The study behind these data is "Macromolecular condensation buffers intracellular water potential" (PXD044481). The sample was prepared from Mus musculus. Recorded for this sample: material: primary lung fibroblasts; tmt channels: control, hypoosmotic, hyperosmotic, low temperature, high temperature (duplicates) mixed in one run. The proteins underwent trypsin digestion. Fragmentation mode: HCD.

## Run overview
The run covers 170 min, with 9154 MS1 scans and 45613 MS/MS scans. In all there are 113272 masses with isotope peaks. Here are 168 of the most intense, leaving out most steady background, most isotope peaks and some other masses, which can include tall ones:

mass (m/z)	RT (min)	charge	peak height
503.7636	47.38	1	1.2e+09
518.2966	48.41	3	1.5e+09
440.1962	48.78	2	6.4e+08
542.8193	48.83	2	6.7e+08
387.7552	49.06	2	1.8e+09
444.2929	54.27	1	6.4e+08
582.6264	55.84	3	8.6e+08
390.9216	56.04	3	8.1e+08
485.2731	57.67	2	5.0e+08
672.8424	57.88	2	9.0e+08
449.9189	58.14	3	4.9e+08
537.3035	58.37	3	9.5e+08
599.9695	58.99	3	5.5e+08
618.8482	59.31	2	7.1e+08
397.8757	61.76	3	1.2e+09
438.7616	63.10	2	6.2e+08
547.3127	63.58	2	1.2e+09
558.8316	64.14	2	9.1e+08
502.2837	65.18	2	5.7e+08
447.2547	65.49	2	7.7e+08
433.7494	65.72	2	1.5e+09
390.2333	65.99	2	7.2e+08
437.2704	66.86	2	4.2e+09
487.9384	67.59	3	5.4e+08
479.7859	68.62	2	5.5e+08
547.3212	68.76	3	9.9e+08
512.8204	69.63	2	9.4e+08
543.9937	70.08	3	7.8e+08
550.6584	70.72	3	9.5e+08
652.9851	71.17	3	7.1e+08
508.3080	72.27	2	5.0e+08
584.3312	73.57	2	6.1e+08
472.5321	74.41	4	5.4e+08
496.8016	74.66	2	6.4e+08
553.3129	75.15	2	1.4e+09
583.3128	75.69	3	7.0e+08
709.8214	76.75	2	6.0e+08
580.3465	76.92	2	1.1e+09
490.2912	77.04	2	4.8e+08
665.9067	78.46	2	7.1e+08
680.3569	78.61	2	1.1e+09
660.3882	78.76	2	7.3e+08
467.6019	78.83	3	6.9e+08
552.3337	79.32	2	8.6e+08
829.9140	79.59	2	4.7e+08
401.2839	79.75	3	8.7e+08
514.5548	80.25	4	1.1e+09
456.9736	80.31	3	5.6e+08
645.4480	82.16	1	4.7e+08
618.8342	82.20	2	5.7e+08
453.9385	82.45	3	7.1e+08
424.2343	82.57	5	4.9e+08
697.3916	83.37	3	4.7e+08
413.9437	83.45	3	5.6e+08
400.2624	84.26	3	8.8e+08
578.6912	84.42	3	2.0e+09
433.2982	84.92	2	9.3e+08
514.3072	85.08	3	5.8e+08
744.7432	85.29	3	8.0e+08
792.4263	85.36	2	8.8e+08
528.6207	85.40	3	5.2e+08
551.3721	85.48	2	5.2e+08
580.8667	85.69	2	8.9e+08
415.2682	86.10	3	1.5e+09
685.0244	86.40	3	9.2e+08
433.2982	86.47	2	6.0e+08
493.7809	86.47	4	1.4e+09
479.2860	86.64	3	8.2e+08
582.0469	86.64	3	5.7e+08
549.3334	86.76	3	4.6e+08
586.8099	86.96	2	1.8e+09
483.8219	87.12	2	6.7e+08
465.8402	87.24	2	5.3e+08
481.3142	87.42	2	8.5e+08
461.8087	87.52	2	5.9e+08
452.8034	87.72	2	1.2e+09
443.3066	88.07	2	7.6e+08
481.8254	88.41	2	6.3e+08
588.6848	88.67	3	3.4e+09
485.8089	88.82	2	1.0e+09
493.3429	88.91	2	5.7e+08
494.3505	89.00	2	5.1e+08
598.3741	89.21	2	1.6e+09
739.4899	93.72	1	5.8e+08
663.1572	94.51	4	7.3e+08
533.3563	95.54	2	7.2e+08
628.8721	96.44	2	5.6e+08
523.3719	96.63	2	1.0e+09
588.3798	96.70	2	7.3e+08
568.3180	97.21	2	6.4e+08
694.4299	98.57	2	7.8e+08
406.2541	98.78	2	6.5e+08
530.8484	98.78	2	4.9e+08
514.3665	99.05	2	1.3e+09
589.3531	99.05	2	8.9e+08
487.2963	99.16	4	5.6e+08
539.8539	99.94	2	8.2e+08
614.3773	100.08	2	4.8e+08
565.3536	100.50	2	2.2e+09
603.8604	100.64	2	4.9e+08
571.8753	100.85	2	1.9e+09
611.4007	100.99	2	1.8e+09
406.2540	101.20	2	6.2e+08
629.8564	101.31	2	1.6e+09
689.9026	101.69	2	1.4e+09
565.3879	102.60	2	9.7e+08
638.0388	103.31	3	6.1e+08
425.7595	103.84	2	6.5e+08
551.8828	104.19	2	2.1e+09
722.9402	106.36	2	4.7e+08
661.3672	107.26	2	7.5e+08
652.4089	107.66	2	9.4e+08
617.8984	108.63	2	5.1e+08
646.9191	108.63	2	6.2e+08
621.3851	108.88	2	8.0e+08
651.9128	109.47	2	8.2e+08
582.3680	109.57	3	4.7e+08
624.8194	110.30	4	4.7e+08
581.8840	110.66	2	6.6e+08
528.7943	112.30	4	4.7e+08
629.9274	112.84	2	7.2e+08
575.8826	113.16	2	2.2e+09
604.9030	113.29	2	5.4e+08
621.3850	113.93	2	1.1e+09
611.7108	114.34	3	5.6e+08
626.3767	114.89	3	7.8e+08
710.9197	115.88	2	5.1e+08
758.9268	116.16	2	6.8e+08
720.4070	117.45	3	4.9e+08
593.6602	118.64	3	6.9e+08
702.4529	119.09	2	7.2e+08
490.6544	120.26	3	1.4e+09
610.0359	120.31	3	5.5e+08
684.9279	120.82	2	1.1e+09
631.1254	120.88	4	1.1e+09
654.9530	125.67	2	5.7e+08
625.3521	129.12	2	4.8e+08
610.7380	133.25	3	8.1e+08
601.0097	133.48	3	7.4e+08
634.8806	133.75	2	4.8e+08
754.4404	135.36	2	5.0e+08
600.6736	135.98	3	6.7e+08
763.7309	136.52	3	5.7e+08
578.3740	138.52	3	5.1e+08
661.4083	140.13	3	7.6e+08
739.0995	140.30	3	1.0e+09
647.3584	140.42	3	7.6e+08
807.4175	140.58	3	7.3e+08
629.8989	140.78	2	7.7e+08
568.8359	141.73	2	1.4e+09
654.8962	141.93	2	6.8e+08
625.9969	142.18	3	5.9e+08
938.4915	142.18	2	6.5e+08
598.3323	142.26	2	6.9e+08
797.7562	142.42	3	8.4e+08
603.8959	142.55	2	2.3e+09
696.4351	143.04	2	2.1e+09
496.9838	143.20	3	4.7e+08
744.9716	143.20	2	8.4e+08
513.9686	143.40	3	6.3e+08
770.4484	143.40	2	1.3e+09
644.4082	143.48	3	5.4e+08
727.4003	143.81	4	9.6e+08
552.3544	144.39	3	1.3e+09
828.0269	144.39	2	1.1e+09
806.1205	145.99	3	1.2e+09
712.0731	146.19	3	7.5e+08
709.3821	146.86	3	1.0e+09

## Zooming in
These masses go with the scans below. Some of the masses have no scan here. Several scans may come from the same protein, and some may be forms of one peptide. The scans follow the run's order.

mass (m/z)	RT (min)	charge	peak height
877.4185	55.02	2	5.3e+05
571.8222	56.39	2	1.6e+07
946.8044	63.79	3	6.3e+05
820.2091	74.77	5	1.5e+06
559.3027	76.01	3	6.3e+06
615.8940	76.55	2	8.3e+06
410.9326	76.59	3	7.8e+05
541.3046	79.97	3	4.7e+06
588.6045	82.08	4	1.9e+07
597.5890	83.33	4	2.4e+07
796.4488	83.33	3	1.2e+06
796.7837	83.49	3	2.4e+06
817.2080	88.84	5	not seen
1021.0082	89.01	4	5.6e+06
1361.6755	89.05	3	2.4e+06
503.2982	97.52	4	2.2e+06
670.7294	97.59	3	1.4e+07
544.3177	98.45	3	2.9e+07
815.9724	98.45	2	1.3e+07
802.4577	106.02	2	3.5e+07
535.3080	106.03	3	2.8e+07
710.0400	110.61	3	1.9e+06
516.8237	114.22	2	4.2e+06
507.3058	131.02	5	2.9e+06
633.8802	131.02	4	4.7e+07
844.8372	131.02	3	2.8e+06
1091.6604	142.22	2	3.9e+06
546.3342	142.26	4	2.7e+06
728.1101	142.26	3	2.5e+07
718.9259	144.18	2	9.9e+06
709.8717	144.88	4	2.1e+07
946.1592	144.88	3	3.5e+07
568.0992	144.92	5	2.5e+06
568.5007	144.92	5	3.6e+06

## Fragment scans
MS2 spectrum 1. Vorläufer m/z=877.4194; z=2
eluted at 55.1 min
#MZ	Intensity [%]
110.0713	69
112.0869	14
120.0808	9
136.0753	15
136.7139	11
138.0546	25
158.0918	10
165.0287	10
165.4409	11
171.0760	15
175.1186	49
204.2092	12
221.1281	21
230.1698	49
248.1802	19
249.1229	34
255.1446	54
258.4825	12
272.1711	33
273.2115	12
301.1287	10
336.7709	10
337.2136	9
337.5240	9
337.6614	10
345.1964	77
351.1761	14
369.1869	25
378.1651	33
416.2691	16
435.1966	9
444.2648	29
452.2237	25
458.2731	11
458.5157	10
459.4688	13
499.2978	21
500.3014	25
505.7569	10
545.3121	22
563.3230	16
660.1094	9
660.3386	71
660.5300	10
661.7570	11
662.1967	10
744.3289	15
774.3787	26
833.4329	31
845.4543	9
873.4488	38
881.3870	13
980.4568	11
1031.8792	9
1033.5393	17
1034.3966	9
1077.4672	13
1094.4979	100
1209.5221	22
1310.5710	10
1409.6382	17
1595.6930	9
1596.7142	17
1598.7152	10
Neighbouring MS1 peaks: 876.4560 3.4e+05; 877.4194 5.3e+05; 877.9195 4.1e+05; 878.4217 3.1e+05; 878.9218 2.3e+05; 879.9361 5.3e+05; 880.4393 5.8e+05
Best candidate: [+229.1629]-DVTN[+0.9840]NVHYENYR
Chance of being right: 99%
Source protein: Septin-7 (Septin7, O55131)
Ions assigned: 175.1186 y1, 452.2237 y3, 744.3289 y5, 881.3870 y6, 980.4568 y7, 1094.4979 y8, 1209.5221 y9, 1310.5710 y10, 1409.6382 y11, 345.1964 b1, 444.2648 b2, 545.3121 b3, 660.3386 b4, 774.3787 b5, 873.4488 b6, 505.7569 b7^2, 158.0918 y1-NH3, 435.1966 y3-NH3, 1077.4672 y8-NH3, 416.2691 a2, 845.4543 a6, 301.1287 internal-HY, 351.1761 internal-NVH, 110.0713 Imm-H, 112.0869 Imm-R-NH3, 136.0753 Imm-Y, 230.1698 tag ion

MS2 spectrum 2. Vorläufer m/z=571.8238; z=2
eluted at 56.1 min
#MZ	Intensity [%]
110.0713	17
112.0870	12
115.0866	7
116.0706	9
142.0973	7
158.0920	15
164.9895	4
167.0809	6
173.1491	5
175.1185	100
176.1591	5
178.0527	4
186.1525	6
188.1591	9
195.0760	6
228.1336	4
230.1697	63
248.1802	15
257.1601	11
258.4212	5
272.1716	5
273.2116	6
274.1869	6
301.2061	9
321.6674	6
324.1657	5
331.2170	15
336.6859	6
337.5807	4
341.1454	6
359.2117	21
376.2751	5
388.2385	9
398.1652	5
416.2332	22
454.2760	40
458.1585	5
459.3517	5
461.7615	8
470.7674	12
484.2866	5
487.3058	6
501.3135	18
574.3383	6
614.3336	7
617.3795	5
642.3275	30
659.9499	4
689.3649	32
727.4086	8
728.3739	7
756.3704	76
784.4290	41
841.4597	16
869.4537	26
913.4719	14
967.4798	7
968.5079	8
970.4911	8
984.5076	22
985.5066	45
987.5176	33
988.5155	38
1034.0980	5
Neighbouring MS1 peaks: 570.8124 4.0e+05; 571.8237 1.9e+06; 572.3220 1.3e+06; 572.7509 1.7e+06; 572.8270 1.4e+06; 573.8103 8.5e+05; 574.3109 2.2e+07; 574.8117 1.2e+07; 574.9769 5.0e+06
Best candidate: [+229.1629]-EGPENIVR
Chance of being right: 90%
Source protein: Tether containing UBX domain for GLUT4 (Aspscr1, Q8VBT9)
Ions assigned: 175.1185 y1, 274.1869 y2, 501.3135 y4, 727.4086 y6, 784.4290 y7, 359.2117 b1, 416.2332 b2, 642.3275 b4, 756.3704 b5, 869.4537 b6, 158.0920 y1-NH3, 257.1601 y2-NH3, 484.2866 y4-NH3, 331.2170 a1, 388.2385 a2, 614.3336 a4, 728.3739 a5, 841.4597 a6, 228.1336 internal-NI, 341.1454 internal-PEN, 398.1652 internal-GPEN, 112.0870 Imm-R-NH3, 230.1697 tag ion

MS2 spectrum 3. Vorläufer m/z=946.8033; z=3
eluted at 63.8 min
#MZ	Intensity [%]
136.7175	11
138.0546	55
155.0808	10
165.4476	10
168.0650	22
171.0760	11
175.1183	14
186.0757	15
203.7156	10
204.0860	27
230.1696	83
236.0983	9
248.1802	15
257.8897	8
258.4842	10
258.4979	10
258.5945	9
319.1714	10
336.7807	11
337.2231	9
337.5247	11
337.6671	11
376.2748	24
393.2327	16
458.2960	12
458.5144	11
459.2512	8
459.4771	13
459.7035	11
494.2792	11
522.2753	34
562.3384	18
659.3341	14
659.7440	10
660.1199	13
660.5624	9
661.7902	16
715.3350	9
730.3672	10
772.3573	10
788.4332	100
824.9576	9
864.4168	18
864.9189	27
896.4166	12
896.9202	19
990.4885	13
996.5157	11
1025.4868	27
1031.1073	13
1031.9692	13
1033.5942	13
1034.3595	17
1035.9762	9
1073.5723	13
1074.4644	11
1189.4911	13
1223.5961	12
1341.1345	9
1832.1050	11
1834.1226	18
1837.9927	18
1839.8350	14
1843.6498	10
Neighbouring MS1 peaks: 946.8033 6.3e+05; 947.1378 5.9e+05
Best candidate: [+229.1629]-YEHANDDDTSLK[+229.1629]SDPEGEK[+229.1629] via the M+1 peak
Chance of being right: 99%
Source protein: Pyridoxal-dependent decarboxylase domain-containing protein 1 (Pdxdc1, Q99K01)
Ions assigned: 376.2748 y1, 562.3384 y3, 788.4332 y5, 990.4885 y7, 824.9576 y11^2, 393.2327 b1, 522.2753 b2, 659.3341 b3, 730.3672 b4, 1074.4644 b7, 1189.4911 b8, 1025.4868 b14^2, 494.2792 a2, 230.1696 tag ion

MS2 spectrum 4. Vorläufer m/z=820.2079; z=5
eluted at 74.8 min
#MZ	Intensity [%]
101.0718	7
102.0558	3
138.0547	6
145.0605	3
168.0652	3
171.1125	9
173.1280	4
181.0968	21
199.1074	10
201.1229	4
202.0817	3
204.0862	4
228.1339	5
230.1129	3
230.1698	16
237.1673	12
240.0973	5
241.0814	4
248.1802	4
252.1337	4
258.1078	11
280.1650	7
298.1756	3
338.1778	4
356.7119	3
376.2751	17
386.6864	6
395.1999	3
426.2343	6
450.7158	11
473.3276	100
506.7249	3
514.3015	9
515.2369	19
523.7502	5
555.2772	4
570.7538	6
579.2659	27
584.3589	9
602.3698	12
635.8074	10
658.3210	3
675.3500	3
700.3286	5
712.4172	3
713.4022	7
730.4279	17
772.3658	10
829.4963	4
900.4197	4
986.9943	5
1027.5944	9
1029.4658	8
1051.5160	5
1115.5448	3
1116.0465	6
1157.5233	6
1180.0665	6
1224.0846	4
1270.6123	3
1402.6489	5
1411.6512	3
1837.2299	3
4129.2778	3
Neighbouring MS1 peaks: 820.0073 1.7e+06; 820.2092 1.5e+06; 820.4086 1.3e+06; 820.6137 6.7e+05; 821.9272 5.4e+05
Best candidate: [+229.1629]-SEM[+15.9949]ENQEQIEESK[+229.1629]EQESSSGGSLAPTVQEPK[+229.1629] via the M+1 peak
Chance of being right: 55%
Next best: other (45%)
Source protein: Protein disulfide-isomerase TMX3 (Tmx3, Q8BXZ1), if the peptide is right
Ions assigned: 376.2751 y1, 473.3276 y2, 237.1673 y2^2, 602.3698 y3, 730.4279 y4, 829.4963 y5, 1027.5944 y7, 514.3015 y7^2, 584.3589 y3-H2O, 712.4172 y4-H2O, 713.4022 y4-NH3, 356.7119 y4-H2O^2, 658.3210 b4-CH4SO, 772.3658 b5-CH4SO, 900.4197 b6-CH4SO, 1029.4658 b7-CH4SO, 1157.5233 b8-CH4SO, 1270.6123 b9-CH4SO, 202.0817 internal-SGG, 280.1650 internal-PTV-H2O, 298.1756 internal-PTV, 426.2343 internal-PTVQ, 555.2772 internal-PTVQE, 101.0718 Imm-Q, 102.0558 Imm-E, 230.1698 tag ion

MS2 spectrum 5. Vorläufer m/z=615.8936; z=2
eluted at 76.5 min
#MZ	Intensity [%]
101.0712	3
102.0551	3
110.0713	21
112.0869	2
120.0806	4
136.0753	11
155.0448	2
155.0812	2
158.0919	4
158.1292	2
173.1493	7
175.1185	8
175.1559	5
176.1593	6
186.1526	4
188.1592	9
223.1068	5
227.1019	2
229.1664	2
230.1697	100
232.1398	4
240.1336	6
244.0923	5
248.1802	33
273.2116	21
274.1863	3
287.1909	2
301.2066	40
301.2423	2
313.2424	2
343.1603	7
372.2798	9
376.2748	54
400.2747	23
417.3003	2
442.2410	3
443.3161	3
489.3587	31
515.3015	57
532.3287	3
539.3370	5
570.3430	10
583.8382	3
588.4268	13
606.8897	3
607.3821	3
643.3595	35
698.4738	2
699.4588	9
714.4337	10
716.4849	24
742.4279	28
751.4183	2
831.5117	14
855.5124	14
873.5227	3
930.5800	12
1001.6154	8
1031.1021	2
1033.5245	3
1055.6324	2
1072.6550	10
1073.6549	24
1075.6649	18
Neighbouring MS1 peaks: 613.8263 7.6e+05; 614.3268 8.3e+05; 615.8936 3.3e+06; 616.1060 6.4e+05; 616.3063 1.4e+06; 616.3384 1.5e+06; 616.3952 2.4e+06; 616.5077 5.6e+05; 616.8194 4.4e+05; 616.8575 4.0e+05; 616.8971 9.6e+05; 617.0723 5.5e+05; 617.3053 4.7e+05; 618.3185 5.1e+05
Best candidate: [+229.1629]-AVDQVIK[+229.1629]
Chance of being right: 99%
Source protein: Phosphatidylinositol 4-phosphate 3-kinase C2 domain-containing subunit alpha (Pik3c2a, Q61194)
Ions assigned: 376.2748 y1, 489.3587 y2, 588.4268 y3, 716.4849 y4, 831.5117 y5, 930.5800 y6, 301.2066 b1, 400.2747 b2, 515.3015 b3, 643.3595 b4, 742.4279 b5, 855.5124 b6, 698.4738 y4-H2O, 699.4588 y4-NH3, 273.2116 a1, 372.2798 a2, 714.4337 a5, 606.8897 parent-H2O^2, 607.3821 parent-NH3^2, 244.0923 internal-DQ, 343.1603 internal-VDQ, 101.0712 Imm-Q, 230.1697 tag ion

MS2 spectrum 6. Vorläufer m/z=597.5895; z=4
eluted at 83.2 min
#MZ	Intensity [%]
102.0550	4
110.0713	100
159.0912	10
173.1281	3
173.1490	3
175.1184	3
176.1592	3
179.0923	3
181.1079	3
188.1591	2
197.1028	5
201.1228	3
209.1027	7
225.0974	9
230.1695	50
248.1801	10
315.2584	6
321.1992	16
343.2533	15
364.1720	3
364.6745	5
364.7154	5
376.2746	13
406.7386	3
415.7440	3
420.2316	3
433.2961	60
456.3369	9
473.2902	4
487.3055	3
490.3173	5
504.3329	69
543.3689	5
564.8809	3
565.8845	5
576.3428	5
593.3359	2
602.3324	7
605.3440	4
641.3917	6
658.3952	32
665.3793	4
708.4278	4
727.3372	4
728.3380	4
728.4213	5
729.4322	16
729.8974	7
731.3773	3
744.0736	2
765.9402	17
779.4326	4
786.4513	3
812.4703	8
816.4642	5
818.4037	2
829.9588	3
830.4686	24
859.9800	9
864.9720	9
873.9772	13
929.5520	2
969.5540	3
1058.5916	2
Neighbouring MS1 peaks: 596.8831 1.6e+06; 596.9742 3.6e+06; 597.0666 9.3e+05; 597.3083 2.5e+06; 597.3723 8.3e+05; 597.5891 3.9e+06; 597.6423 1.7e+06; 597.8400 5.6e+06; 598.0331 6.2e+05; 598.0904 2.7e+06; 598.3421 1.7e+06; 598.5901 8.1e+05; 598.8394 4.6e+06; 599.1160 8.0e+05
Best candidate: [+229.1629]-LLSDATVEK[+229.1629]DESHAGK[+229.1629]
Chance of being right: 99%
Source protein: Protein FAM50A (Fam50a, Q9WV03)
Ions assigned: 376.2746 y1, 433.2961 y2, 504.3329 y3, 641.3917 y4, 321.1992 y4^2, 728.4213 y5, 364.7154 y5^2, 665.3793 y8^2, 729.8974 y9^2, 779.4326 y10^2, 829.9588 y11^2, 343.2533 b1, 456.3369 b2, 543.3689 b3, 658.3952 b4, 729.4322 b5, 929.5520 b7, 1058.5916 b8, 708.4278 b9^2, 765.9402 b10^2, 873.9772 b12^2, 487.3055 y3-NH3, 420.2316 y6-H2O^2, 812.4703 b6-H2O, 864.9720 b12-H2O^2, 315.2584 a1, 593.3359 parent-NH3^4, 173.1281 internal-LS-CO, 181.1079 internal-HA-CO, 197.1028 internal-SH-CO, 201.1228 internal-LS, 209.1027 internal-HA, 225.0974 internal-SH, 473.2902 internal-K[+229.1629]D, 602.3324 internal-EK[+229.1629]D, 731.3773 internal-EK[+229.1629]DE, 102.0550 Imm-E, 110.0713 Imm-H, 230.1695 tag ion

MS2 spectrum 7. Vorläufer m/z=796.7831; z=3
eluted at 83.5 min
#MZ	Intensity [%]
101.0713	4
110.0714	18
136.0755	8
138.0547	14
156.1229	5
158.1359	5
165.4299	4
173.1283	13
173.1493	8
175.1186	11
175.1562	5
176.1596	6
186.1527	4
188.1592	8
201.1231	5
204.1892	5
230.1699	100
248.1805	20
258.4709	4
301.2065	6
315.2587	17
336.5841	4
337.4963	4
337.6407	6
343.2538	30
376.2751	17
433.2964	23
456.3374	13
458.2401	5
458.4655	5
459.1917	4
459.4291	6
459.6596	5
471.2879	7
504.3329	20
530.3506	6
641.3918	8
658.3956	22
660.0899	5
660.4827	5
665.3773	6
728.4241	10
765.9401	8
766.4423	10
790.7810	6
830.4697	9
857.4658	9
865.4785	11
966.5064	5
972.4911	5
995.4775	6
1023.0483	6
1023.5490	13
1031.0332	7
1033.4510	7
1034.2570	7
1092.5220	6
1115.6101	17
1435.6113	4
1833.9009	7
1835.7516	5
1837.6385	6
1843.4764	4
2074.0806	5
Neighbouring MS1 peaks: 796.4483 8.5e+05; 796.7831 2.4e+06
Best candidate: [+229.1629]-LLSDATVEK[+229.1629]DESHAGK[+229.1629] via the M+1 peak
Chance of being right: 99%
Source protein: Protein FAM50A (Fam50a, Q9WV03)
Ions assigned: 376.2751 y1, 433.2964 y2, 504.3329 y3, 641.3918 y4, 728.4241 y5, 857.4658 y6, 972.4911 y7, 665.3773 y8^2, 865.4785 y12^2, 966.5064 y14^2, 1023.0483 y15^2, 343.2538 b1, 456.3374 b2, 658.3956 b4, 765.9401 b10^2, 315.2587 a1, 790.7810 parent-NH3^3, 110.0714 Imm-H, 230.1699 tag ion, 766.4423 b10^2 13C, 1023.5490 y15^2 13C

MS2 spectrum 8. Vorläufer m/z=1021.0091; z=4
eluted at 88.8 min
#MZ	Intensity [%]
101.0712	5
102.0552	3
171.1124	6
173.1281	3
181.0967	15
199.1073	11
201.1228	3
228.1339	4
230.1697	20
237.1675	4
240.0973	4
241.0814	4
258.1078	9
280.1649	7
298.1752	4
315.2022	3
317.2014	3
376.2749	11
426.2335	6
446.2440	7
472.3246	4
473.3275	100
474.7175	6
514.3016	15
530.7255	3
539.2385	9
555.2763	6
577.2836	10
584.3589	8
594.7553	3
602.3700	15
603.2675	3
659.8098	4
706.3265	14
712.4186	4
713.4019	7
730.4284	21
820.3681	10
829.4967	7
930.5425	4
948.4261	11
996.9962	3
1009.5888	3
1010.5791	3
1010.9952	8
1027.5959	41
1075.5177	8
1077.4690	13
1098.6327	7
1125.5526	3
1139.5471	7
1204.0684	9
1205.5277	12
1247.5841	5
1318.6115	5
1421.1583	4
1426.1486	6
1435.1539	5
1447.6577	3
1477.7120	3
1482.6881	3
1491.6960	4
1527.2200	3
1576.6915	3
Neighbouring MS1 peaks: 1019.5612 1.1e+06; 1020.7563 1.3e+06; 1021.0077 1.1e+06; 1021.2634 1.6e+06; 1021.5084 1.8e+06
Best candidate: [+229.1629]-SEMENQEQIEESK[+229.1629]EQESSSGGSLAPTVQEPK[+229.1629] via the M+1 peak
Chance of being right: 99%
Source protein: Protein disulfide-isomerase TMX3 (Tmx3, Q8BXZ1)
Ions assigned: 376.2749 y1, 473.3275 y2, 237.1675 y2^2, 602.3700 y3, 730.4284 y4, 829.4967 y5, 930.5425 y6, 1027.5959 y7, 514.3016 y7^2, 1098.6327 y8, 317.2014 b1, 446.2440 b2, 577.2836 b3, 706.3265 b4, 820.3681 b5, 948.4261 b6, 1077.4690 b7, 1205.5277 b8, 1318.6115 b9, 1447.6577 b10, 1576.6915 b11, 1010.9952 b13^2, 1075.5177 b14^2, 1139.5471 b15^2, 1204.0684 b16^2, 1247.5841 b17^2, 1435.1539 b22^2, 1491.6960 b23^2, 1527.2200 b24^2, 584.3589 y3-H2O, 712.4186 y4-H2O, 713.4019 y4-NH3, 1009.5888 y7-H2O, 1010.5791 y7-NH3, 1426.1486 b22-H2O^2, 1482.6881 b23-H2O^2, 171.1124 internal-PT-CO, 173.1281 internal-SL-CO, 181.0967 internal-PT-H2O, 199.1073 internal-PT, 201.1228 internal-SL, 228.1339 internal-VQ, 240.0973 internal-QE-H2O, 258.1078 internal-QE, 280.1649 internal-PTV-H2O, 298.1752 internal-PTV, 426.2335 internal-PTVQ, 555.2763 internal-PTVQE, 101.0712 Imm-Q, 102.0552 Imm-E, 230.1697 tag ion

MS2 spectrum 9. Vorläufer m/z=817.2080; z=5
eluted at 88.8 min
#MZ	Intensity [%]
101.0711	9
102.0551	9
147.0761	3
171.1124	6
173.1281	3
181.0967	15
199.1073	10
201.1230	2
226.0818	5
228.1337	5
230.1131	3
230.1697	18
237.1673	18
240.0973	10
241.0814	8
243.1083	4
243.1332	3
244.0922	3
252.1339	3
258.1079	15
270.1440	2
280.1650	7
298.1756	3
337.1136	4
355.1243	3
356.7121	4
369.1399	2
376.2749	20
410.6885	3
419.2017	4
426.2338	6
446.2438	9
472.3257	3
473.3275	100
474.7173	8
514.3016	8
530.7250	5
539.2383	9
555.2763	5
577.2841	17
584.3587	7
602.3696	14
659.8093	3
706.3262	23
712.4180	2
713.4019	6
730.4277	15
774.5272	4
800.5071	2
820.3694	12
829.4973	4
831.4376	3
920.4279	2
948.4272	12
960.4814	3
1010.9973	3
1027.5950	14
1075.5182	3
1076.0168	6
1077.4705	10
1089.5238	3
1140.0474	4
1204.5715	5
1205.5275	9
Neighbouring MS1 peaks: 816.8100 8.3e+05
Best candidate: [+229.1629]-SEMENQEQIEESK[+229.1629]EQESSSGGSLAPTVQEPK[+229.1629] via the M+2 peak
Chance of being right: 90%
Next best: [+229.1629]-SEMENQEQIEESK[+229.1629]EQ[+0.9840]ESSSGGSLAPTVQEPK[+229.1629] via the M+1 peak (5%)
Source protein: Protein disulfide-isomerase TMX3 (Tmx3, Q8BXZ1)
Ions assigned (first sequence): 376.2749 y1, 473.3275 y2, 237.1673 y2^2, 602.3696 y3, 730.4277 y4, 829.4973 y5, 1027.5950 y7, 514.3016 y7^2, 446.2438 b2, 577.2841 b3, 706.3262 b4, 820.3694 b5, 948.4272 b6, 1077.4705 b7, 1205.5275 b8, 1010.9973 b13^2, 1075.5182 b14^2, 584.3587 y3-H2O, 712.4180 y4-H2O, 713.4019 y4-NH3, 356.7121 y4-H2O^2, 920.4279 a6, 171.1124 internal-PT-CO, 173.1281 internal-SL-CO, 181.0967 internal-PT-H2O, 199.1073 internal-PT, 201.1230 internal-SL, 226.0818 internal-EN-H2O, 228.1337 internal-VQ, 230.1131 internal-QE-CO, 240.0973 internal-QE-H2O, 243.1083 internal-NQ, 243.1332 internal-IE, 244.0922 internal-EN, 252.1339 internal-APT-H2O, 258.1079 internal-QE, 270.1440 internal-APT, 280.1650 internal-PTV-H2O, 298.1756 internal-PTV, 426.2338 internal-PTVQ, 555.2763 internal-PTVQE, 101.0711 Imm-Q, 102.0551 Imm-E, 230.1697 tag ion, 1076.0168 b14^2 13C

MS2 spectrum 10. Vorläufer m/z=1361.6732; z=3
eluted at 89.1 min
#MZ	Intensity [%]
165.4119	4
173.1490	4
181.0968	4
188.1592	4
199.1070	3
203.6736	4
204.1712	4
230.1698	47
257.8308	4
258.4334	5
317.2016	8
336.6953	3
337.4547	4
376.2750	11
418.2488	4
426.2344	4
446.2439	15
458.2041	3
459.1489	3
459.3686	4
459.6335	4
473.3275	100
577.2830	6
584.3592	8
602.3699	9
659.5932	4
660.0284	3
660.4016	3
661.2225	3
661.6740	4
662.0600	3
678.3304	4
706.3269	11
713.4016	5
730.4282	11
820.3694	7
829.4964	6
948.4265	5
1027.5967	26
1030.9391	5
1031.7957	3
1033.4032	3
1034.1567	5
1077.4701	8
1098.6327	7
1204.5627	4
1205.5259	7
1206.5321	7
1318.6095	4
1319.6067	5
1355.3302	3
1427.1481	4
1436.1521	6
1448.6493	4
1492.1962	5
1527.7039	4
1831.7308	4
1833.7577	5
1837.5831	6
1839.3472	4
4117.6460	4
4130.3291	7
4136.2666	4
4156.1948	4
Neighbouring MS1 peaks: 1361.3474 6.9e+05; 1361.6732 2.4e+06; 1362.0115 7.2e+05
Best candidate: [+229.1629]-SEMENQEQ[+0.9840]IEESK[+229.1629]EQESSSGGSLAPTVQEPK[+229.1629] via the M+2 peak
Chance of being right: 45%
Next best: [+229.1629]-SEMENQEQIEESK[+229.1629]EQ[+0.9840]ESSSGGSLAPTVQEPK[+229.1629] via the M+2 peak (40%)
Source protein: Protein disulfide-isomerase TMX3 (Tmx3, Q8BXZ1)
Ions assigned (first sequence): 376.2750 y1, 473.3275 y2, 602.3699 y3, 730.4282 y4, 829.4964 y5, 1027.5967 y7, 1098.6327 y8, 317.2016 b1, 446.2439 b2, 577.2830 b3, 706.3269 b4, 820.3694 b5, 948.4265 b6, 1077.4701 b7, 1319.6067 b9, 1448.6493 b10, 1204.5627 b16^2, 1492.1962 b23^2, 1527.7039 b24^2, 584.3592 y3-H2O, 713.4016 y4-NH3, 418.2488 a2, 678.3304 a4, 1355.3302 parent-NH3^3, 181.0968 internal-PT-H2O, 199.1070 internal-PT, 426.2344 internal-PTVQ, 230.1698 tag ion

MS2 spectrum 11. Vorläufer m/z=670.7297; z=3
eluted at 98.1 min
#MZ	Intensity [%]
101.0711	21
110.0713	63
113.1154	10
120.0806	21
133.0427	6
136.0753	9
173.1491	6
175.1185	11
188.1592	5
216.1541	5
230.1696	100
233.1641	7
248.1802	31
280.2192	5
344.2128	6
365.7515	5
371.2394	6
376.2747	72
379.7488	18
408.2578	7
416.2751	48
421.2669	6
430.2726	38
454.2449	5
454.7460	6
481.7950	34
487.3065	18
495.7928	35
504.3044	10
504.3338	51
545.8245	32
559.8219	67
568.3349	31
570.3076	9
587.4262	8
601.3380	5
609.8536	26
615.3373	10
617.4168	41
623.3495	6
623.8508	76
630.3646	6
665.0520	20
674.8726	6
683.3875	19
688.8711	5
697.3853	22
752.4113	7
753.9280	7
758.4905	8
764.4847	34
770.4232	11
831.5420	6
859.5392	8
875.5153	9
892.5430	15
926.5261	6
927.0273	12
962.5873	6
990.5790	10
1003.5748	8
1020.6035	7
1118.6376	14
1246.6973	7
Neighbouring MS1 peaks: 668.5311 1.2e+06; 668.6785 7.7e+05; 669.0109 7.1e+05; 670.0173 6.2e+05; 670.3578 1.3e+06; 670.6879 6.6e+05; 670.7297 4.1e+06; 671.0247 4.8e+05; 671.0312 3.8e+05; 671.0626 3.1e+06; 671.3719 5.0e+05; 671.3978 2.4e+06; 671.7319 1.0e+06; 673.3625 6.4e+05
Best candidate: [+229.1629]-K[+229.1629]GNTMQQFLQK[+229.1629]
Chance of being right: 99%
Source protein: Protein FAM50A (Fam50a, Q9WV03)
Ions assigned: 376.2747 y1, 504.3338 y2, 617.4168 y3, 764.4847 y4, 892.5430 y5, 1020.6035 y6, 587.4262 b1, 758.4905 b3, 379.7488 b3^2, 859.5392 b4, 430.2726 b4^2, 990.5790 b5, 495.7928 b5^2, 1118.6376 b6, 559.8219 b6^2, 1246.6973 b7, 623.8508 b7^2, 697.3853 b8^2, 753.9280 b9^2, 487.3065 y2-NH3, 875.5153 y5-NH3, 1003.5748 y6-NH3, 371.2394 b3-NH3^2, 421.2669 b4-H2O^2, 615.3373 b7-NH3^2, 688.8711 b8-NH3^2, 831.5420 a4, 962.5873 a5, 665.0520 parent-NH3^3, 101.0711 Imm-Q, 120.0806 Imm-F, 230.1696 tag ion

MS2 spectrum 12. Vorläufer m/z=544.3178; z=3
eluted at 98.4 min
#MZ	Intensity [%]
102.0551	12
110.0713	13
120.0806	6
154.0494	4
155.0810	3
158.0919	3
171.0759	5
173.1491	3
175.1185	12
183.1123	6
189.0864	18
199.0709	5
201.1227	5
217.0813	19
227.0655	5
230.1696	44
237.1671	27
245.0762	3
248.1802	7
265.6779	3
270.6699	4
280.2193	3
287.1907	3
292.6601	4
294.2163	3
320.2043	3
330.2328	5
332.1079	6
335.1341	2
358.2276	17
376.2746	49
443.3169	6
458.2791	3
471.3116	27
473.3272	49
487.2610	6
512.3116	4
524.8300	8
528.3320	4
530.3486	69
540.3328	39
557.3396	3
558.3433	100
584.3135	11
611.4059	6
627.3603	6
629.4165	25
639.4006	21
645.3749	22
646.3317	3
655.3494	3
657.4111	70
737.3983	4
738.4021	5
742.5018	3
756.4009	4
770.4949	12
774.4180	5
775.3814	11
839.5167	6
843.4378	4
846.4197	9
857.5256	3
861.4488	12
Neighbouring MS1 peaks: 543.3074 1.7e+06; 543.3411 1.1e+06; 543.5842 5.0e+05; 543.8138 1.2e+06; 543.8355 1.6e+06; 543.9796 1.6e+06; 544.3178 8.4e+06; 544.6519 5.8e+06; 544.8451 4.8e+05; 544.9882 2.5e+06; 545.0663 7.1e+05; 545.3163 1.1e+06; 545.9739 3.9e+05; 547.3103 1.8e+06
Best candidate: [+229.1629]-GALSVISEDGPK[+229.1629]
Chance of being right: 99%
Source protein: FHF complex subunit HOOK interacting protein 2A (Fhip2a, Q8CDM8)
Ions assigned: 376.2746 y1, 473.3272 y2, 237.1671 y2^2, 530.3486 y3, 265.6779 y3^2, 645.3749 y4, 774.4180 y5, 861.4488 y6, 287.1907 b1, 358.2276 b2, 471.3116 b3, 558.3433 b4, 657.4111 b5, 770.4949 b6, 857.5256 b7, 627.3603 y4-H2O, 756.4009 y5-H2O, 843.4378 y6-H2O, 540.3328 b4-H2O, 639.4006 b5-H2O, 839.5167 b7-H2O, 330.2328 a2, 443.3169 a3, 629.4165 a5, 742.5018 a6, 155.0810 internal-GP, 183.1123 internal-LS-H2O, 189.0864 internal-SE-CO, 199.0709 internal-SE-H2O, 201.1227 internal-LS, 217.0813 internal-SE, 227.0655 internal-ED-H2O, 245.0762 internal-ED, 332.1079 internal-SED, 102.0551 Imm-E, 230.1696 tag ion

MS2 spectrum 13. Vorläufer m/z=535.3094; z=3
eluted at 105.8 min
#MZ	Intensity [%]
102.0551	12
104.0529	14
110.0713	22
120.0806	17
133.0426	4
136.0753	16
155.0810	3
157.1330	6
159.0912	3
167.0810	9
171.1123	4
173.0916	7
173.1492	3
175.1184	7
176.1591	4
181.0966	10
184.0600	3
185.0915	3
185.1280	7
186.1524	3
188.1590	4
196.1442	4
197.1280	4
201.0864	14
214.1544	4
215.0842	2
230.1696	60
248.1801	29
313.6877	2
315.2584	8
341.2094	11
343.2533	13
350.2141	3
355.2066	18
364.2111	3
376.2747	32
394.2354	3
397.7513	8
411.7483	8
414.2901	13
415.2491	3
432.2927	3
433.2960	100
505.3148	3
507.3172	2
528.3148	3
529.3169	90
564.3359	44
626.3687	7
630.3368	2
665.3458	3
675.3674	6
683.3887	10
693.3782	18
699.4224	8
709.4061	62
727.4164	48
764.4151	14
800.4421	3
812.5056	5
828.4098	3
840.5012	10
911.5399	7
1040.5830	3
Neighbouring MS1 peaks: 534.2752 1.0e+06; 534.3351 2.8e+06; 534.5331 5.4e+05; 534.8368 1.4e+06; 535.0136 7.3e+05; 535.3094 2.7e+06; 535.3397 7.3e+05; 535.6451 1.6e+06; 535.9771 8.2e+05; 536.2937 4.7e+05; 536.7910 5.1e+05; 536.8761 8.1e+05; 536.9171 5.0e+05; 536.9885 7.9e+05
Best candidate: [+229.1629]-IADPTLAEMGK[+229.1629]
Chance of being right: 99%
Source protein: Pyridoxal-dependent decarboxylase domain-containing protein 1 (Pdxdc1, Q99K01)
Ions assigned: 376.2747 y1, 433.2960 y2, 564.3359 y3, 693.3782 y4, 764.4151 y5, 343.2533 b1, 414.2901 b2, 529.3169 b3, 626.3687 b4, 727.4164 b5, 840.5012 b6, 911.5399 b7, 1040.5830 b8, 675.3674 y4-H2O, 709.4061 b5-H2O, 315.2584 a1, 699.4224 a5, 812.5056 a6, 157.1330 internal-LA-CO, 173.0916 internal-AE-CO, 185.1280 internal-LA, 201.0864 internal-AE, 102.0551 Imm-E, 104.0529 Imm-M, 230.1696 tag ion

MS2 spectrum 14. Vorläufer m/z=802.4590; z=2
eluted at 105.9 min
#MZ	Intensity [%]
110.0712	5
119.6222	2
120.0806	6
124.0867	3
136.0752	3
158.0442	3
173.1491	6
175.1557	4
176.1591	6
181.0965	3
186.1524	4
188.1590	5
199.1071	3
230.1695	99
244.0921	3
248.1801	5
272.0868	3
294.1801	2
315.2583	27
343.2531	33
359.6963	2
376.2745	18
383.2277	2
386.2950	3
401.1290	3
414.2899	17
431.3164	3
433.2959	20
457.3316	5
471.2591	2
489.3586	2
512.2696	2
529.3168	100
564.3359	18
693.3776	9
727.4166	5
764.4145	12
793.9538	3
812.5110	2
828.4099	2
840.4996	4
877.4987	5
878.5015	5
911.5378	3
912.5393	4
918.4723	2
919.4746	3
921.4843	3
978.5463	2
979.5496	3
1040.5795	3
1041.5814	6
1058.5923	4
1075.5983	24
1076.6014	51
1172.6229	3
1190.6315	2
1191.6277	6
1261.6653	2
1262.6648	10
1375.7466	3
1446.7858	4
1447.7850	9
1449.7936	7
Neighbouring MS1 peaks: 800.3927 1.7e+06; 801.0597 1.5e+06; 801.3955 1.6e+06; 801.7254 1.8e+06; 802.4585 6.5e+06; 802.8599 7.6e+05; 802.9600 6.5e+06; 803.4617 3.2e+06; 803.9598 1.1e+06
Same neutral mass as scan 13, in a different charge state and at about the same time. Shared peaks include scan 13's b6, b7, b8, y1, y2, y3, y4 and y5.
Best candidate: [+229.1629]-IADPTLAEMGK[+229.1629]
Chance of being right: 99%
Source protein: Pyridoxal-dependent decarboxylase domain-containing protein 1 (Pdxdc1, Q99K01)
Ions assigned: 376.2745 y1, 433.2959 y2, 564.3359 y3, 693.3776 y4, 764.4145 y5, 877.4987 y6, 978.5463 y7, 1075.5983 y8, 1190.6315 y9, 1261.6653 y10, 343.2531 b1, 414.2899 b2, 529.3168 b3, 727.4166 b5, 840.4996 b6, 911.5378 b7, 1040.5795 b8, 1172.6229 y9-H2O, 315.2583 a1, 386.2950 a2, 812.5110 a6, 181.0965 internal-PT-H2O, 199.1071 internal-PT, 383.2277 internal-PTLA, 512.2696 internal-PTLAE, 230.1695 tag ion, 878.5015 y6 13C

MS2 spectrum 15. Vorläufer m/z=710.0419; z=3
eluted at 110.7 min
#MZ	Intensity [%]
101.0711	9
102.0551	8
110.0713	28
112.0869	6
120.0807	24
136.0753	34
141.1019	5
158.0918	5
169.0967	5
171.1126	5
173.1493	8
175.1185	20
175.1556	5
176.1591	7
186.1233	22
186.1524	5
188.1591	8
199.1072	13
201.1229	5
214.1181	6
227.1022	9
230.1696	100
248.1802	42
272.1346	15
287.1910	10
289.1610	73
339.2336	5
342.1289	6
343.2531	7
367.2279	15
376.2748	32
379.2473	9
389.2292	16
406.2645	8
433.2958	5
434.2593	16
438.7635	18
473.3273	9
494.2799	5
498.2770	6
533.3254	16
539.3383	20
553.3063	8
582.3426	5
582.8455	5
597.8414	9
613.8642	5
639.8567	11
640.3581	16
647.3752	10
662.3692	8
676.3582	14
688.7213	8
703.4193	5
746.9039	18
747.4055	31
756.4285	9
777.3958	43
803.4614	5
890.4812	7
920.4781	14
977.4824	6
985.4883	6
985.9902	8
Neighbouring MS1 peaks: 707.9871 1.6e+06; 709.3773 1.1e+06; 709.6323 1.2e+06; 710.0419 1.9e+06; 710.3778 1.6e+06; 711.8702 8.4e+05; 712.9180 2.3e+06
Best candidate: [+229.1629]-GFVEDLNESFK[+229.1629]DNR
Chance of being right: 99%
Source protein: Protein disulfide-isomerase TMX3 (Tmx3, Q8BXZ1)
Ions assigned: 175.1185 y1, 289.1610 y2, 498.2770 y6^2, 676.3582 y9^2, 287.1910 b1, 434.2593 b2, 533.3254 b3, 662.3692 b4, 777.3958 b5, 890.4812 b6, 920.4781 b12^2, 158.0918 y1-NH3, 272.1346 y2-NH3, 406.2645 a2, 102.0551 Imm-E, 112.0869 Imm-R-NH3, 120.0807 Imm-F, 230.1696 tag ion

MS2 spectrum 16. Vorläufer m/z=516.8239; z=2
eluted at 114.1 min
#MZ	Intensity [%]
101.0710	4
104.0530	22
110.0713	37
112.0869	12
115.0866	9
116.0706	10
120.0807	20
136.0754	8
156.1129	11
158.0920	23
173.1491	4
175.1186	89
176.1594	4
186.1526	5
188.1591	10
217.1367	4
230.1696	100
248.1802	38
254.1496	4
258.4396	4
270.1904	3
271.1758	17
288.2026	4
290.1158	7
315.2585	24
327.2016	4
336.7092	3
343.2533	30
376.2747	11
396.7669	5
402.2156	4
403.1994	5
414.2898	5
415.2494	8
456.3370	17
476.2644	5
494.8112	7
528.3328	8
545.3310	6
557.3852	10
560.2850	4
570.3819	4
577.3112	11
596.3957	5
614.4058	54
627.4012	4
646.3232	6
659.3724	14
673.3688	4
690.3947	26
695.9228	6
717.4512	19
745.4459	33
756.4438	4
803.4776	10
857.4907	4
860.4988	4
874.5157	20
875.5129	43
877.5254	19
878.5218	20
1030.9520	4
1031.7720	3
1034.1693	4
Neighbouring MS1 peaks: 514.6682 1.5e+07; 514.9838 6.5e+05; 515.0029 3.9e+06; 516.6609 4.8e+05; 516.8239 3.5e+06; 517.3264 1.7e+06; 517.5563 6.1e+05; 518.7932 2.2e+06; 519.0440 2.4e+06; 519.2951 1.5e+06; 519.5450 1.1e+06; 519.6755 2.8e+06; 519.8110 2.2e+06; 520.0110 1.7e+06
Best candidate: [+229.1629]-ILTGMLR
Chance of being right: 50%
Next best: [+229.1629]-LITGMLR (50%)
Source protein: Vesicle transport through interaction with t-SNAREs homolog 1A (Vti1a, O89116)
Ions assigned (first sequence): 175.1186 y1, 288.2026 y2, 476.2644 y4, 577.3112 y5, 690.3947 y6, 343.2533 b1, 456.3370 b2, 557.3852 b3, 614.4058 b4, 745.4459 b5, 158.0920 y1-NH3, 270.1904 y2-H2O, 271.1758 y2-NH3, 402.2156 y3-NH3, 560.2850 y5-NH3, 673.3688 y6-NH3, 596.3957 b4-H2O, 315.2585 a1, 717.4512 a5, 290.1158 internal-TGM, 403.1994 internal-LTGM, 104.0530 Imm-M, 112.0869 Imm-R-NH3, 230.1696 tag ion

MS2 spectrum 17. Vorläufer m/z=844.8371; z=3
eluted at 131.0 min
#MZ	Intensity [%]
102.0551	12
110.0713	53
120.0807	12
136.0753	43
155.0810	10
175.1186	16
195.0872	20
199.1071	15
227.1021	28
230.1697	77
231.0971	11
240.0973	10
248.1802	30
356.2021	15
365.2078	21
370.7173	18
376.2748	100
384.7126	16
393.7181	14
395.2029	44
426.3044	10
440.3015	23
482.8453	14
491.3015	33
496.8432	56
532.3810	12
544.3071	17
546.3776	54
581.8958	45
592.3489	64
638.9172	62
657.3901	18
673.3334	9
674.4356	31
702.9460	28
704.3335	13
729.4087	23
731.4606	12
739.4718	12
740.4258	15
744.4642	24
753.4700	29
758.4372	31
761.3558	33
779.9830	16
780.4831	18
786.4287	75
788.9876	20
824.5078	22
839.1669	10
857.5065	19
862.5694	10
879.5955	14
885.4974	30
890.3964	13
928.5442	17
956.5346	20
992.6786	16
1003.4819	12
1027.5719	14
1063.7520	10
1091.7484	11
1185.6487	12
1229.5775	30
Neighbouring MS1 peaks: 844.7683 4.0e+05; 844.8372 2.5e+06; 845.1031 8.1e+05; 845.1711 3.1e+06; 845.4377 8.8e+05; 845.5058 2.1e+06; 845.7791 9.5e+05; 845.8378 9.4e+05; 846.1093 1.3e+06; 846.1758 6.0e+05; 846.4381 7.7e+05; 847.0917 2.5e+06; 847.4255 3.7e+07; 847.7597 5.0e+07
Best candidate: [+229.1629]-GRLPLLLVANAGTAAVGHTDK[+229.1629]
Chance of being right: 99%
Source protein: Pyridoxal-dependent decarboxylase domain-containing protein 1 (Pdxdc1, Q99K01)
Ions assigned: 376.2748 y1, 491.3015 y2, 592.3489 y3, 729.4087 y4, 365.2078 y4^2, 786.4287 y5, 393.7181 y5^2, 885.4974 y6, 956.5346 y7, 1027.5719 y8, 1185.6487 y10, 879.5955 b6, 440.3015 b6^2, 992.6786 b7, 496.8432 b7^2, 1091.7484 b8, 546.3776 b8^2, 581.8958 b9^2, 638.9172 b10^2, 674.4356 b11^2, 702.9460 b12^2, 753.4700 b13^2, 788.9876 b14^2, 824.5078 b15^2, 356.2021 y4-H2O^2, 384.7126 y5-H2O^2, 862.5694 b6-NH3, 744.4642 b13-H2O^2, 779.9830 b14-H2O^2, 1063.7520 a8, 839.1669 parent-NH3^3, 195.0872 internal-GH, 395.2029 internal-VGHT, 110.0713 Imm-H, 230.1697 tag ion, 780.4831 b14-H2O^2 13C

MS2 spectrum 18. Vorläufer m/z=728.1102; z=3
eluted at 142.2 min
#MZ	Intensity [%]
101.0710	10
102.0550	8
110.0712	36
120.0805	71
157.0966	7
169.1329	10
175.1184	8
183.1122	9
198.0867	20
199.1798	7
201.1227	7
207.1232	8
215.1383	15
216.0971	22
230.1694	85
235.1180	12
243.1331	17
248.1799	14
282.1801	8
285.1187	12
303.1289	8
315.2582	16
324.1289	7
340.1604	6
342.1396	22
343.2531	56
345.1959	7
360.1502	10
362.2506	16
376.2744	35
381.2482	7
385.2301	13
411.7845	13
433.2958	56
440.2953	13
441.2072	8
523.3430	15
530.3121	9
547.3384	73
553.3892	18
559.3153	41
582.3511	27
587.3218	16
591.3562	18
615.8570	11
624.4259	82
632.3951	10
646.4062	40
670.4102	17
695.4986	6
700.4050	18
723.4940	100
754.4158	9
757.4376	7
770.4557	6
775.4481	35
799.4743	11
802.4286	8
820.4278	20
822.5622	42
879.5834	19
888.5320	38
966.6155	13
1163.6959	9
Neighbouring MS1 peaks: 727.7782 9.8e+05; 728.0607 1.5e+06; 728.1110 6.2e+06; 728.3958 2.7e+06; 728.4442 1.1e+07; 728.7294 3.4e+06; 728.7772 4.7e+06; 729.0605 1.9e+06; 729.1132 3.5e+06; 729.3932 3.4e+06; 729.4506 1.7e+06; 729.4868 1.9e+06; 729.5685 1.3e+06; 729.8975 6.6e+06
Best candidate: [+229.1629]-LPLAVVGSNTIIEVNGK[+229.1629]
Chance of being right: 99%
Source protein: Septin-7 (Septin7, O55131)
Ions assigned: 376.2744 y1, 433.2958 y2, 547.3384 y3, 646.4062 y4, 775.4481 y5, 888.5320 y6, 343.2531 b1, 553.3892 b3, 624.4259 b4, 723.4940 b5, 822.5622 b6, 879.5834 b7, 966.6155 b8, 530.3121 y3-NH3, 757.4376 y5-H2O, 1163.6959 b10-H2O, 315.2582 a1, 695.4986 a5, 157.0966 internal-VG, 198.0867 internal-NT-H2O, 215.1383 internal-TI, 216.0971 internal-NT, 243.1331 internal-IE, 282.1801 internal-PLA, 285.1187 internal-SNT-H2O, 303.1289 internal-SNT, 360.1502 internal-GSNT, 381.2482 internal-PLAV, 102.0550 Imm-E, 230.1694 tag ion

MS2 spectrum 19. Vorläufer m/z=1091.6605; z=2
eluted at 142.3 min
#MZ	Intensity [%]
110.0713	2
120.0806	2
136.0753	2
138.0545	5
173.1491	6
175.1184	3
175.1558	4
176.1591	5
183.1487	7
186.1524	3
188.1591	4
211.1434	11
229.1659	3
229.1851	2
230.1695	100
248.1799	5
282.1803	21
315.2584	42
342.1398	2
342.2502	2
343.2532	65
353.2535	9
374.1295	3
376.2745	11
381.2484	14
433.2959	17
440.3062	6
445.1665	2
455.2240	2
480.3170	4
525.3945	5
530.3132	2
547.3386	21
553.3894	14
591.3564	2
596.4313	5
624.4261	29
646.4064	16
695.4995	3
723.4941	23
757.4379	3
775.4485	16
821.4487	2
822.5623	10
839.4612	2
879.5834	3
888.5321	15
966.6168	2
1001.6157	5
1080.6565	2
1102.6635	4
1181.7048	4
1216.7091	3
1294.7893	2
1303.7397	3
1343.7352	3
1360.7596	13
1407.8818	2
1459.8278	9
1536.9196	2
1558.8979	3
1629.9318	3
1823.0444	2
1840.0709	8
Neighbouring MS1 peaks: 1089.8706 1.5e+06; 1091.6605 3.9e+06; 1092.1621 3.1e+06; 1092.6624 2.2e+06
Same neutral mass as scan 18, in a different charge state and at about the same time. Recurring here: scan 18's b7, b8, y1, y2, y3, y4, y5 and y6.
Best candidate: [+229.1629]-LPLAVVGSNTIIEVNGK[+229.1629]
Chance of being right: 99%
Source protein: Septin-7 (Septin7, O55131)
Ions assigned: 376.2745 y1, 433.2959 y2, 547.3386 y3, 646.4064 y4, 775.4485 y5, 888.5321 y6, 1001.6157 y7, 1102.6635 y8, 1216.7091 y9, 1303.7397 y10, 1360.7596 y11, 1459.8278 y12, 1558.8979 y13, 1629.9318 y14, 1840.0709 y16, 343.2532 b1, 440.3062 b2, 553.3894 b3, 624.4261 b4, 723.4941 b5, 822.5623 b6, 879.5834 b7, 966.6168 b8, 1080.6565 b9, 1181.7048 b10, 1294.7893 b11, 1407.8818 b12, 1536.9196 b13, 530.3132 y3-NH3, 757.4379 y5-H2O, 1343.7352 y11-NH3, 1823.0444 y16-NH3, 315.2584 a1, 525.3945 a3, 596.4313 a4, 695.4995 a5, 183.1487 internal-PL-CO, 211.1434 internal-PL, 282.1803 internal-PLA, 381.2484 internal-PLAV, 480.3170 internal-PLAVV, 230.1695 tag ion

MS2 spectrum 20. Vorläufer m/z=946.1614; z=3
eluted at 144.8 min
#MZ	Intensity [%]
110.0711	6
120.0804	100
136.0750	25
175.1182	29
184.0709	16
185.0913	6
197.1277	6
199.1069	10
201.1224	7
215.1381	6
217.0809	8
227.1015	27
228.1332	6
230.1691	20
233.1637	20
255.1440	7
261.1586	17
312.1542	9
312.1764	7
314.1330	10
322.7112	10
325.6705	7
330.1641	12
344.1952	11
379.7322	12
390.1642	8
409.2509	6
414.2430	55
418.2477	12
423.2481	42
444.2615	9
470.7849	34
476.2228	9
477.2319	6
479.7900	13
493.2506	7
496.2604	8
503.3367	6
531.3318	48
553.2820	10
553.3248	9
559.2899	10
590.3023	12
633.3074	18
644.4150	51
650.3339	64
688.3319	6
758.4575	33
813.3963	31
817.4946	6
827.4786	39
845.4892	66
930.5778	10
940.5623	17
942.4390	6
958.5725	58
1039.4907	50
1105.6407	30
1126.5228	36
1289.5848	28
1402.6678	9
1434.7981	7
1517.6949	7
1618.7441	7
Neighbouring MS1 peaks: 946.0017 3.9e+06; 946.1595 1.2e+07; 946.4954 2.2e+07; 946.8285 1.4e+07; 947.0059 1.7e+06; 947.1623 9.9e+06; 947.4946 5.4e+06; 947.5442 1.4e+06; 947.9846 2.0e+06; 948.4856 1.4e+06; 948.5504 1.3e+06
Best candidate: [+229.1629]-STLINSLFLTDLYSPEYPGPSHR
Chance of being right: 99%
Source protein: Septin-7 (Septin7, O55131)
Ions assigned: 175.1182 y1, 312.1764 y2, 496.2604 y4, 553.2820 y5, 650.3339 y6, 325.6705 y6^2, 813.3963 y7, 942.4390 y8, 1039.4907 y9, 1126.5228 y10, 1289.5848 y11, 1402.6678 y12, 1517.6949 y13, 1618.7441 y14, 418.2477 b2, 531.3318 b3, 644.4150 b4, 758.4575 b5, 845.4892 b6, 958.5725 b7, 1105.6407 b8, 1434.7981 b11, 633.3074 y6-NH3, 827.4786 b6-H2O, 940.5623 b7-H2O, 503.3367 a3, 817.4946 a6, 930.5778 a7, 185.0913 internal-SP, 197.1277 internal-TL-H2O, 199.1069 internal-PE-CO, 201.1224 internal-SL, 215.1381 internal-TL, 217.0809 internal-TD, 227.1015 internal-PE, 228.1332 internal-IN, 233.1637 internal-LF-CO, 261.1586 internal-LF, 312.1542 internal-LTD-H2O, 314.1330 internal-SPE, 330.1641 internal-LTD, 390.1642 internal-PEY, 476.2228 internal-PGPSH, 477.2319 internal-FLTD, 110.0711 Imm-H, 120.0804 Imm-F, 136.0750 Imm-Y, 230.1691 tag ion

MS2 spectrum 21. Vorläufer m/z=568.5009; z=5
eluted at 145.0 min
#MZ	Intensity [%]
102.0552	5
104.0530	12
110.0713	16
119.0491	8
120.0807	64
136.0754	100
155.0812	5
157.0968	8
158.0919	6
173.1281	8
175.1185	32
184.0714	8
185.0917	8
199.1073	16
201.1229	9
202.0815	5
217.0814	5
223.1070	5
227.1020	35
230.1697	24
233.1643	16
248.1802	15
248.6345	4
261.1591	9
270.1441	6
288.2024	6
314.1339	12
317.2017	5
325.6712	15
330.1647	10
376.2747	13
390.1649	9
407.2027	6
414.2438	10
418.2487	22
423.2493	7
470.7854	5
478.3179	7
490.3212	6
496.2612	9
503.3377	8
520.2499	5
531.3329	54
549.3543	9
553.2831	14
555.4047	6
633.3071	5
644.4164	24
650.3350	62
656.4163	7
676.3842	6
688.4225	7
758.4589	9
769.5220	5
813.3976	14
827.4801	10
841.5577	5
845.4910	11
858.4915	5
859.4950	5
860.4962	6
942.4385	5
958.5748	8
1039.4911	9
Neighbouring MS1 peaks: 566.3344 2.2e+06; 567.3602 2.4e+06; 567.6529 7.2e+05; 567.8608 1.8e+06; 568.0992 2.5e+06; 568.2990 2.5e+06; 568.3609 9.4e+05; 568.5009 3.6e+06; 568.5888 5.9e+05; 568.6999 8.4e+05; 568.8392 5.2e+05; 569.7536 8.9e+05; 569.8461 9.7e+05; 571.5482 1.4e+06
Best candidate: [+229.1629]-STLINSLFLTDLYSPEYPGPSHR via the M+2 peak
Chance of being right: 99%
Source protein: Septin-7 (Septin7, O55131)
Ions assigned: 175.1185 y1, 496.2612 y4, 248.6345 y4^2, 553.2831 y5, 650.3350 y6, 325.6712 y6^2, 813.3976 y7, 407.2027 y7^2, 942.4385 y8, 1039.4911 y9, 520.2499 y9^2, 317.2017 b1, 418.2487 b2, 531.3329 b3, 644.4164 b4, 758.4589 b5, 845.4910 b6, 958.5748 b7, 158.0919 y1-NH3, 633.3071 y6-NH3, 827.4801 b6-H2O, 503.3377 a3, 155.0812 internal-PG, 157.0968 internal-SP-CO, 173.1281 internal-SL-CO, 184.0714 internal-NS-H2O, 185.0917 internal-SP, 199.1073 internal-PE-CO, 201.1229 internal-SL, 202.0815 internal-NS, 217.0814 internal-TD, 227.1020 internal-PE, 233.1643 internal-LF-CO, 261.1591 internal-LF, 314.1339 internal-SPE, 330.1647 internal-LTD, 390.1649 internal-PEY, 102.0552 Imm-E, 110.0713 Imm-H, 120.0807 Imm-F, 136.0754 Imm-Y, 230.1697 tag ion

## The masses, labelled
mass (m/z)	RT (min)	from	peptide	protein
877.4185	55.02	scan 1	[+229.1629]-DVTN[+0.9840]NVHYENYR	Septin7
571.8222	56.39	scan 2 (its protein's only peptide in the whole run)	[+229.1629]-EGPENIVR	Aspscr1 (rests on one peptide)
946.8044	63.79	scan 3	[+229.1629]-YEHANDDDTSLK[+229.1629]SDPEGEK[+229.1629] via the M+1 peak	Pdxdc1
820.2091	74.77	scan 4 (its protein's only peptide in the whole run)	[+229.1629]-SEM[+15.9949]ENQEQIEESK[+229.1629]EQESSSGGSLAPTVQEPK[+229.1629] via the M+1 peak (uncertain)	Tmx3, if the peptide is right (rests on one peptide)
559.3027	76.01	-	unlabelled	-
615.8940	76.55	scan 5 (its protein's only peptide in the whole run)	[+229.1629]-AVDQVIK[+229.1629]	Pik3c2a (rests on one peptide)
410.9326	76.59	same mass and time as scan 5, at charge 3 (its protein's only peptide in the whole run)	[+229.1629]-AVDQVIK[+229.1629]	Pik3c2a (rests on one peptide)
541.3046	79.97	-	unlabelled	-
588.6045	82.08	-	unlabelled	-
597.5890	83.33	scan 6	[+229.1629]-LLSDATVEK[+229.1629]DESHAGK[+229.1629]	Fam50a
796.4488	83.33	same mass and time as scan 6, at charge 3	[+229.1629]-LLSDATVEK[+229.1629]DESHAGK[+229.1629]	Fam50a
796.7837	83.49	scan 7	[+229.1629]-LLSDATVEK[+229.1629]DESHAGK[+229.1629] via the M+1 peak	Fam50a
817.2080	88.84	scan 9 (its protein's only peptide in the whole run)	[+229.1629]-SEMENQEQIEESK[+229.1629]EQESSSGGSLAPTVQEPK[+229.1629] via the M+2 peak	Tmx3 (rests on one peptide)
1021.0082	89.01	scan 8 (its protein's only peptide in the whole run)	[+229.1629]-SEMENQEQIEESK[+229.1629]EQESSSGGSLAPTVQEPK[+229.1629] via the M+1 peak	Tmx3 (rests on one peptide)
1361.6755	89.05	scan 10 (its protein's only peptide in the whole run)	[+229.1629]-SEMENQEQ[+0.9840]IEESK[+229.1629]EQESSSGGSLAPTVQEPK[+229.1629] via the M+2 peak (uncertain)	Tmx3 (rests on one peptide)
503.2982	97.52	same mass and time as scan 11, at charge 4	[+229.1629]-K[+229.1629]GNTMQQFLQK[+229.1629]	Fam50a
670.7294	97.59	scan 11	[+229.1629]-K[+229.1629]GNTMQQFLQK[+229.1629]	Fam50a
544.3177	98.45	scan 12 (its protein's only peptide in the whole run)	[+229.1629]-GALSVISEDGPK[+229.1629]	Fhip2a (rests on one peptide)
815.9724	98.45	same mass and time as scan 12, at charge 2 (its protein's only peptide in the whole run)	[+229.1629]-GALSVISEDGPK[+229.1629]	Fhip2a (rests on one peptide)
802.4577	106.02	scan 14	[+229.1629]-IADPTLAEMGK[+229.1629]	Pdxdc1
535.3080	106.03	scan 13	[+229.1629]-IADPTLAEMGK[+229.1629]	Pdxdc1
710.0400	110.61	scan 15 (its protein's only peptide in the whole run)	[+229.1629]-GFVEDLNESFK[+229.1629]DNR	Tmx3 (rests on one peptide)
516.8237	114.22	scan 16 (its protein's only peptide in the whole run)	[+229.1629]-ILTGMLR (I or L uncertain)	Vti1a (rests on one peptide)
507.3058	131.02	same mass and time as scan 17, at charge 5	[+229.1629]-GRLPLLLVANAGTAAVGHTDK[+229.1629]	Pdxdc1
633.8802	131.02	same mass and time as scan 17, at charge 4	[+229.1629]-GRLPLLLVANAGTAAVGHTDK[+229.1629]	Pdxdc1
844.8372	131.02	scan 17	[+229.1629]-GRLPLLLVANAGTAAVGHTDK[+229.1629]	Pdxdc1
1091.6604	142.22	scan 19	[+229.1629]-LPLAVVGSNTIIEVNGK[+229.1629]	Septin7
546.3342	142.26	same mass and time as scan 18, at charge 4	[+229.1629]-LPLAVVGSNTIIEVNGK[+229.1629]	Septin7
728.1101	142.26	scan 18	[+229.1629]-LPLAVVGSNTIIEVNGK[+229.1629]	Septin7
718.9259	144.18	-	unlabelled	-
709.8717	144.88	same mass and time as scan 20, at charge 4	[+229.1629]-STLINSLFLTDLYSPEYPGPSHR	Septin7
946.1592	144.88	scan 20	[+229.1629]-STLINSLFLTDLYSPEYPGPSHR	Septin7
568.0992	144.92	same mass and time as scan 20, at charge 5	[+229.1629]-STLINSLFLTDLYSPEYPGPSHR	Septin7
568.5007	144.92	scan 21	[+229.1629]-STLINSLFLTDLYSPEYPGPSHR via the M+2 peak	Septin7

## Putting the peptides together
- Scans 1, 18, 19, 20 and 21: 3 peptides of Septin-7 (Septin7, O55131). These scans cover residues 63-85, 243-259 and 298-309 of its 436 residues.
- Scans 3, 13, 14 and 17: 3 peptides of Pyridoxal-dependent decarboxylase domain-containing protein 1 (Pdxdc1, Q99K01). These scans cover residues 8-18, 232-252 and 525-543 of its 787 residues.
- Scans 6, 7 and 11: 2 peptides of Protein FAM50A (Fam50a, Q9WV03). These scans cover residues 219-229 and 290-305 of its 339 residues.
- Scans 8, 9, 10 and 15: 2 peptides of Protein disulfide-isomerase TMX3 (Tmx3, Q8BXZ1). These scans cover residues 29-42 and 418-448 of its 456 residues. Scan 4 may belong here too.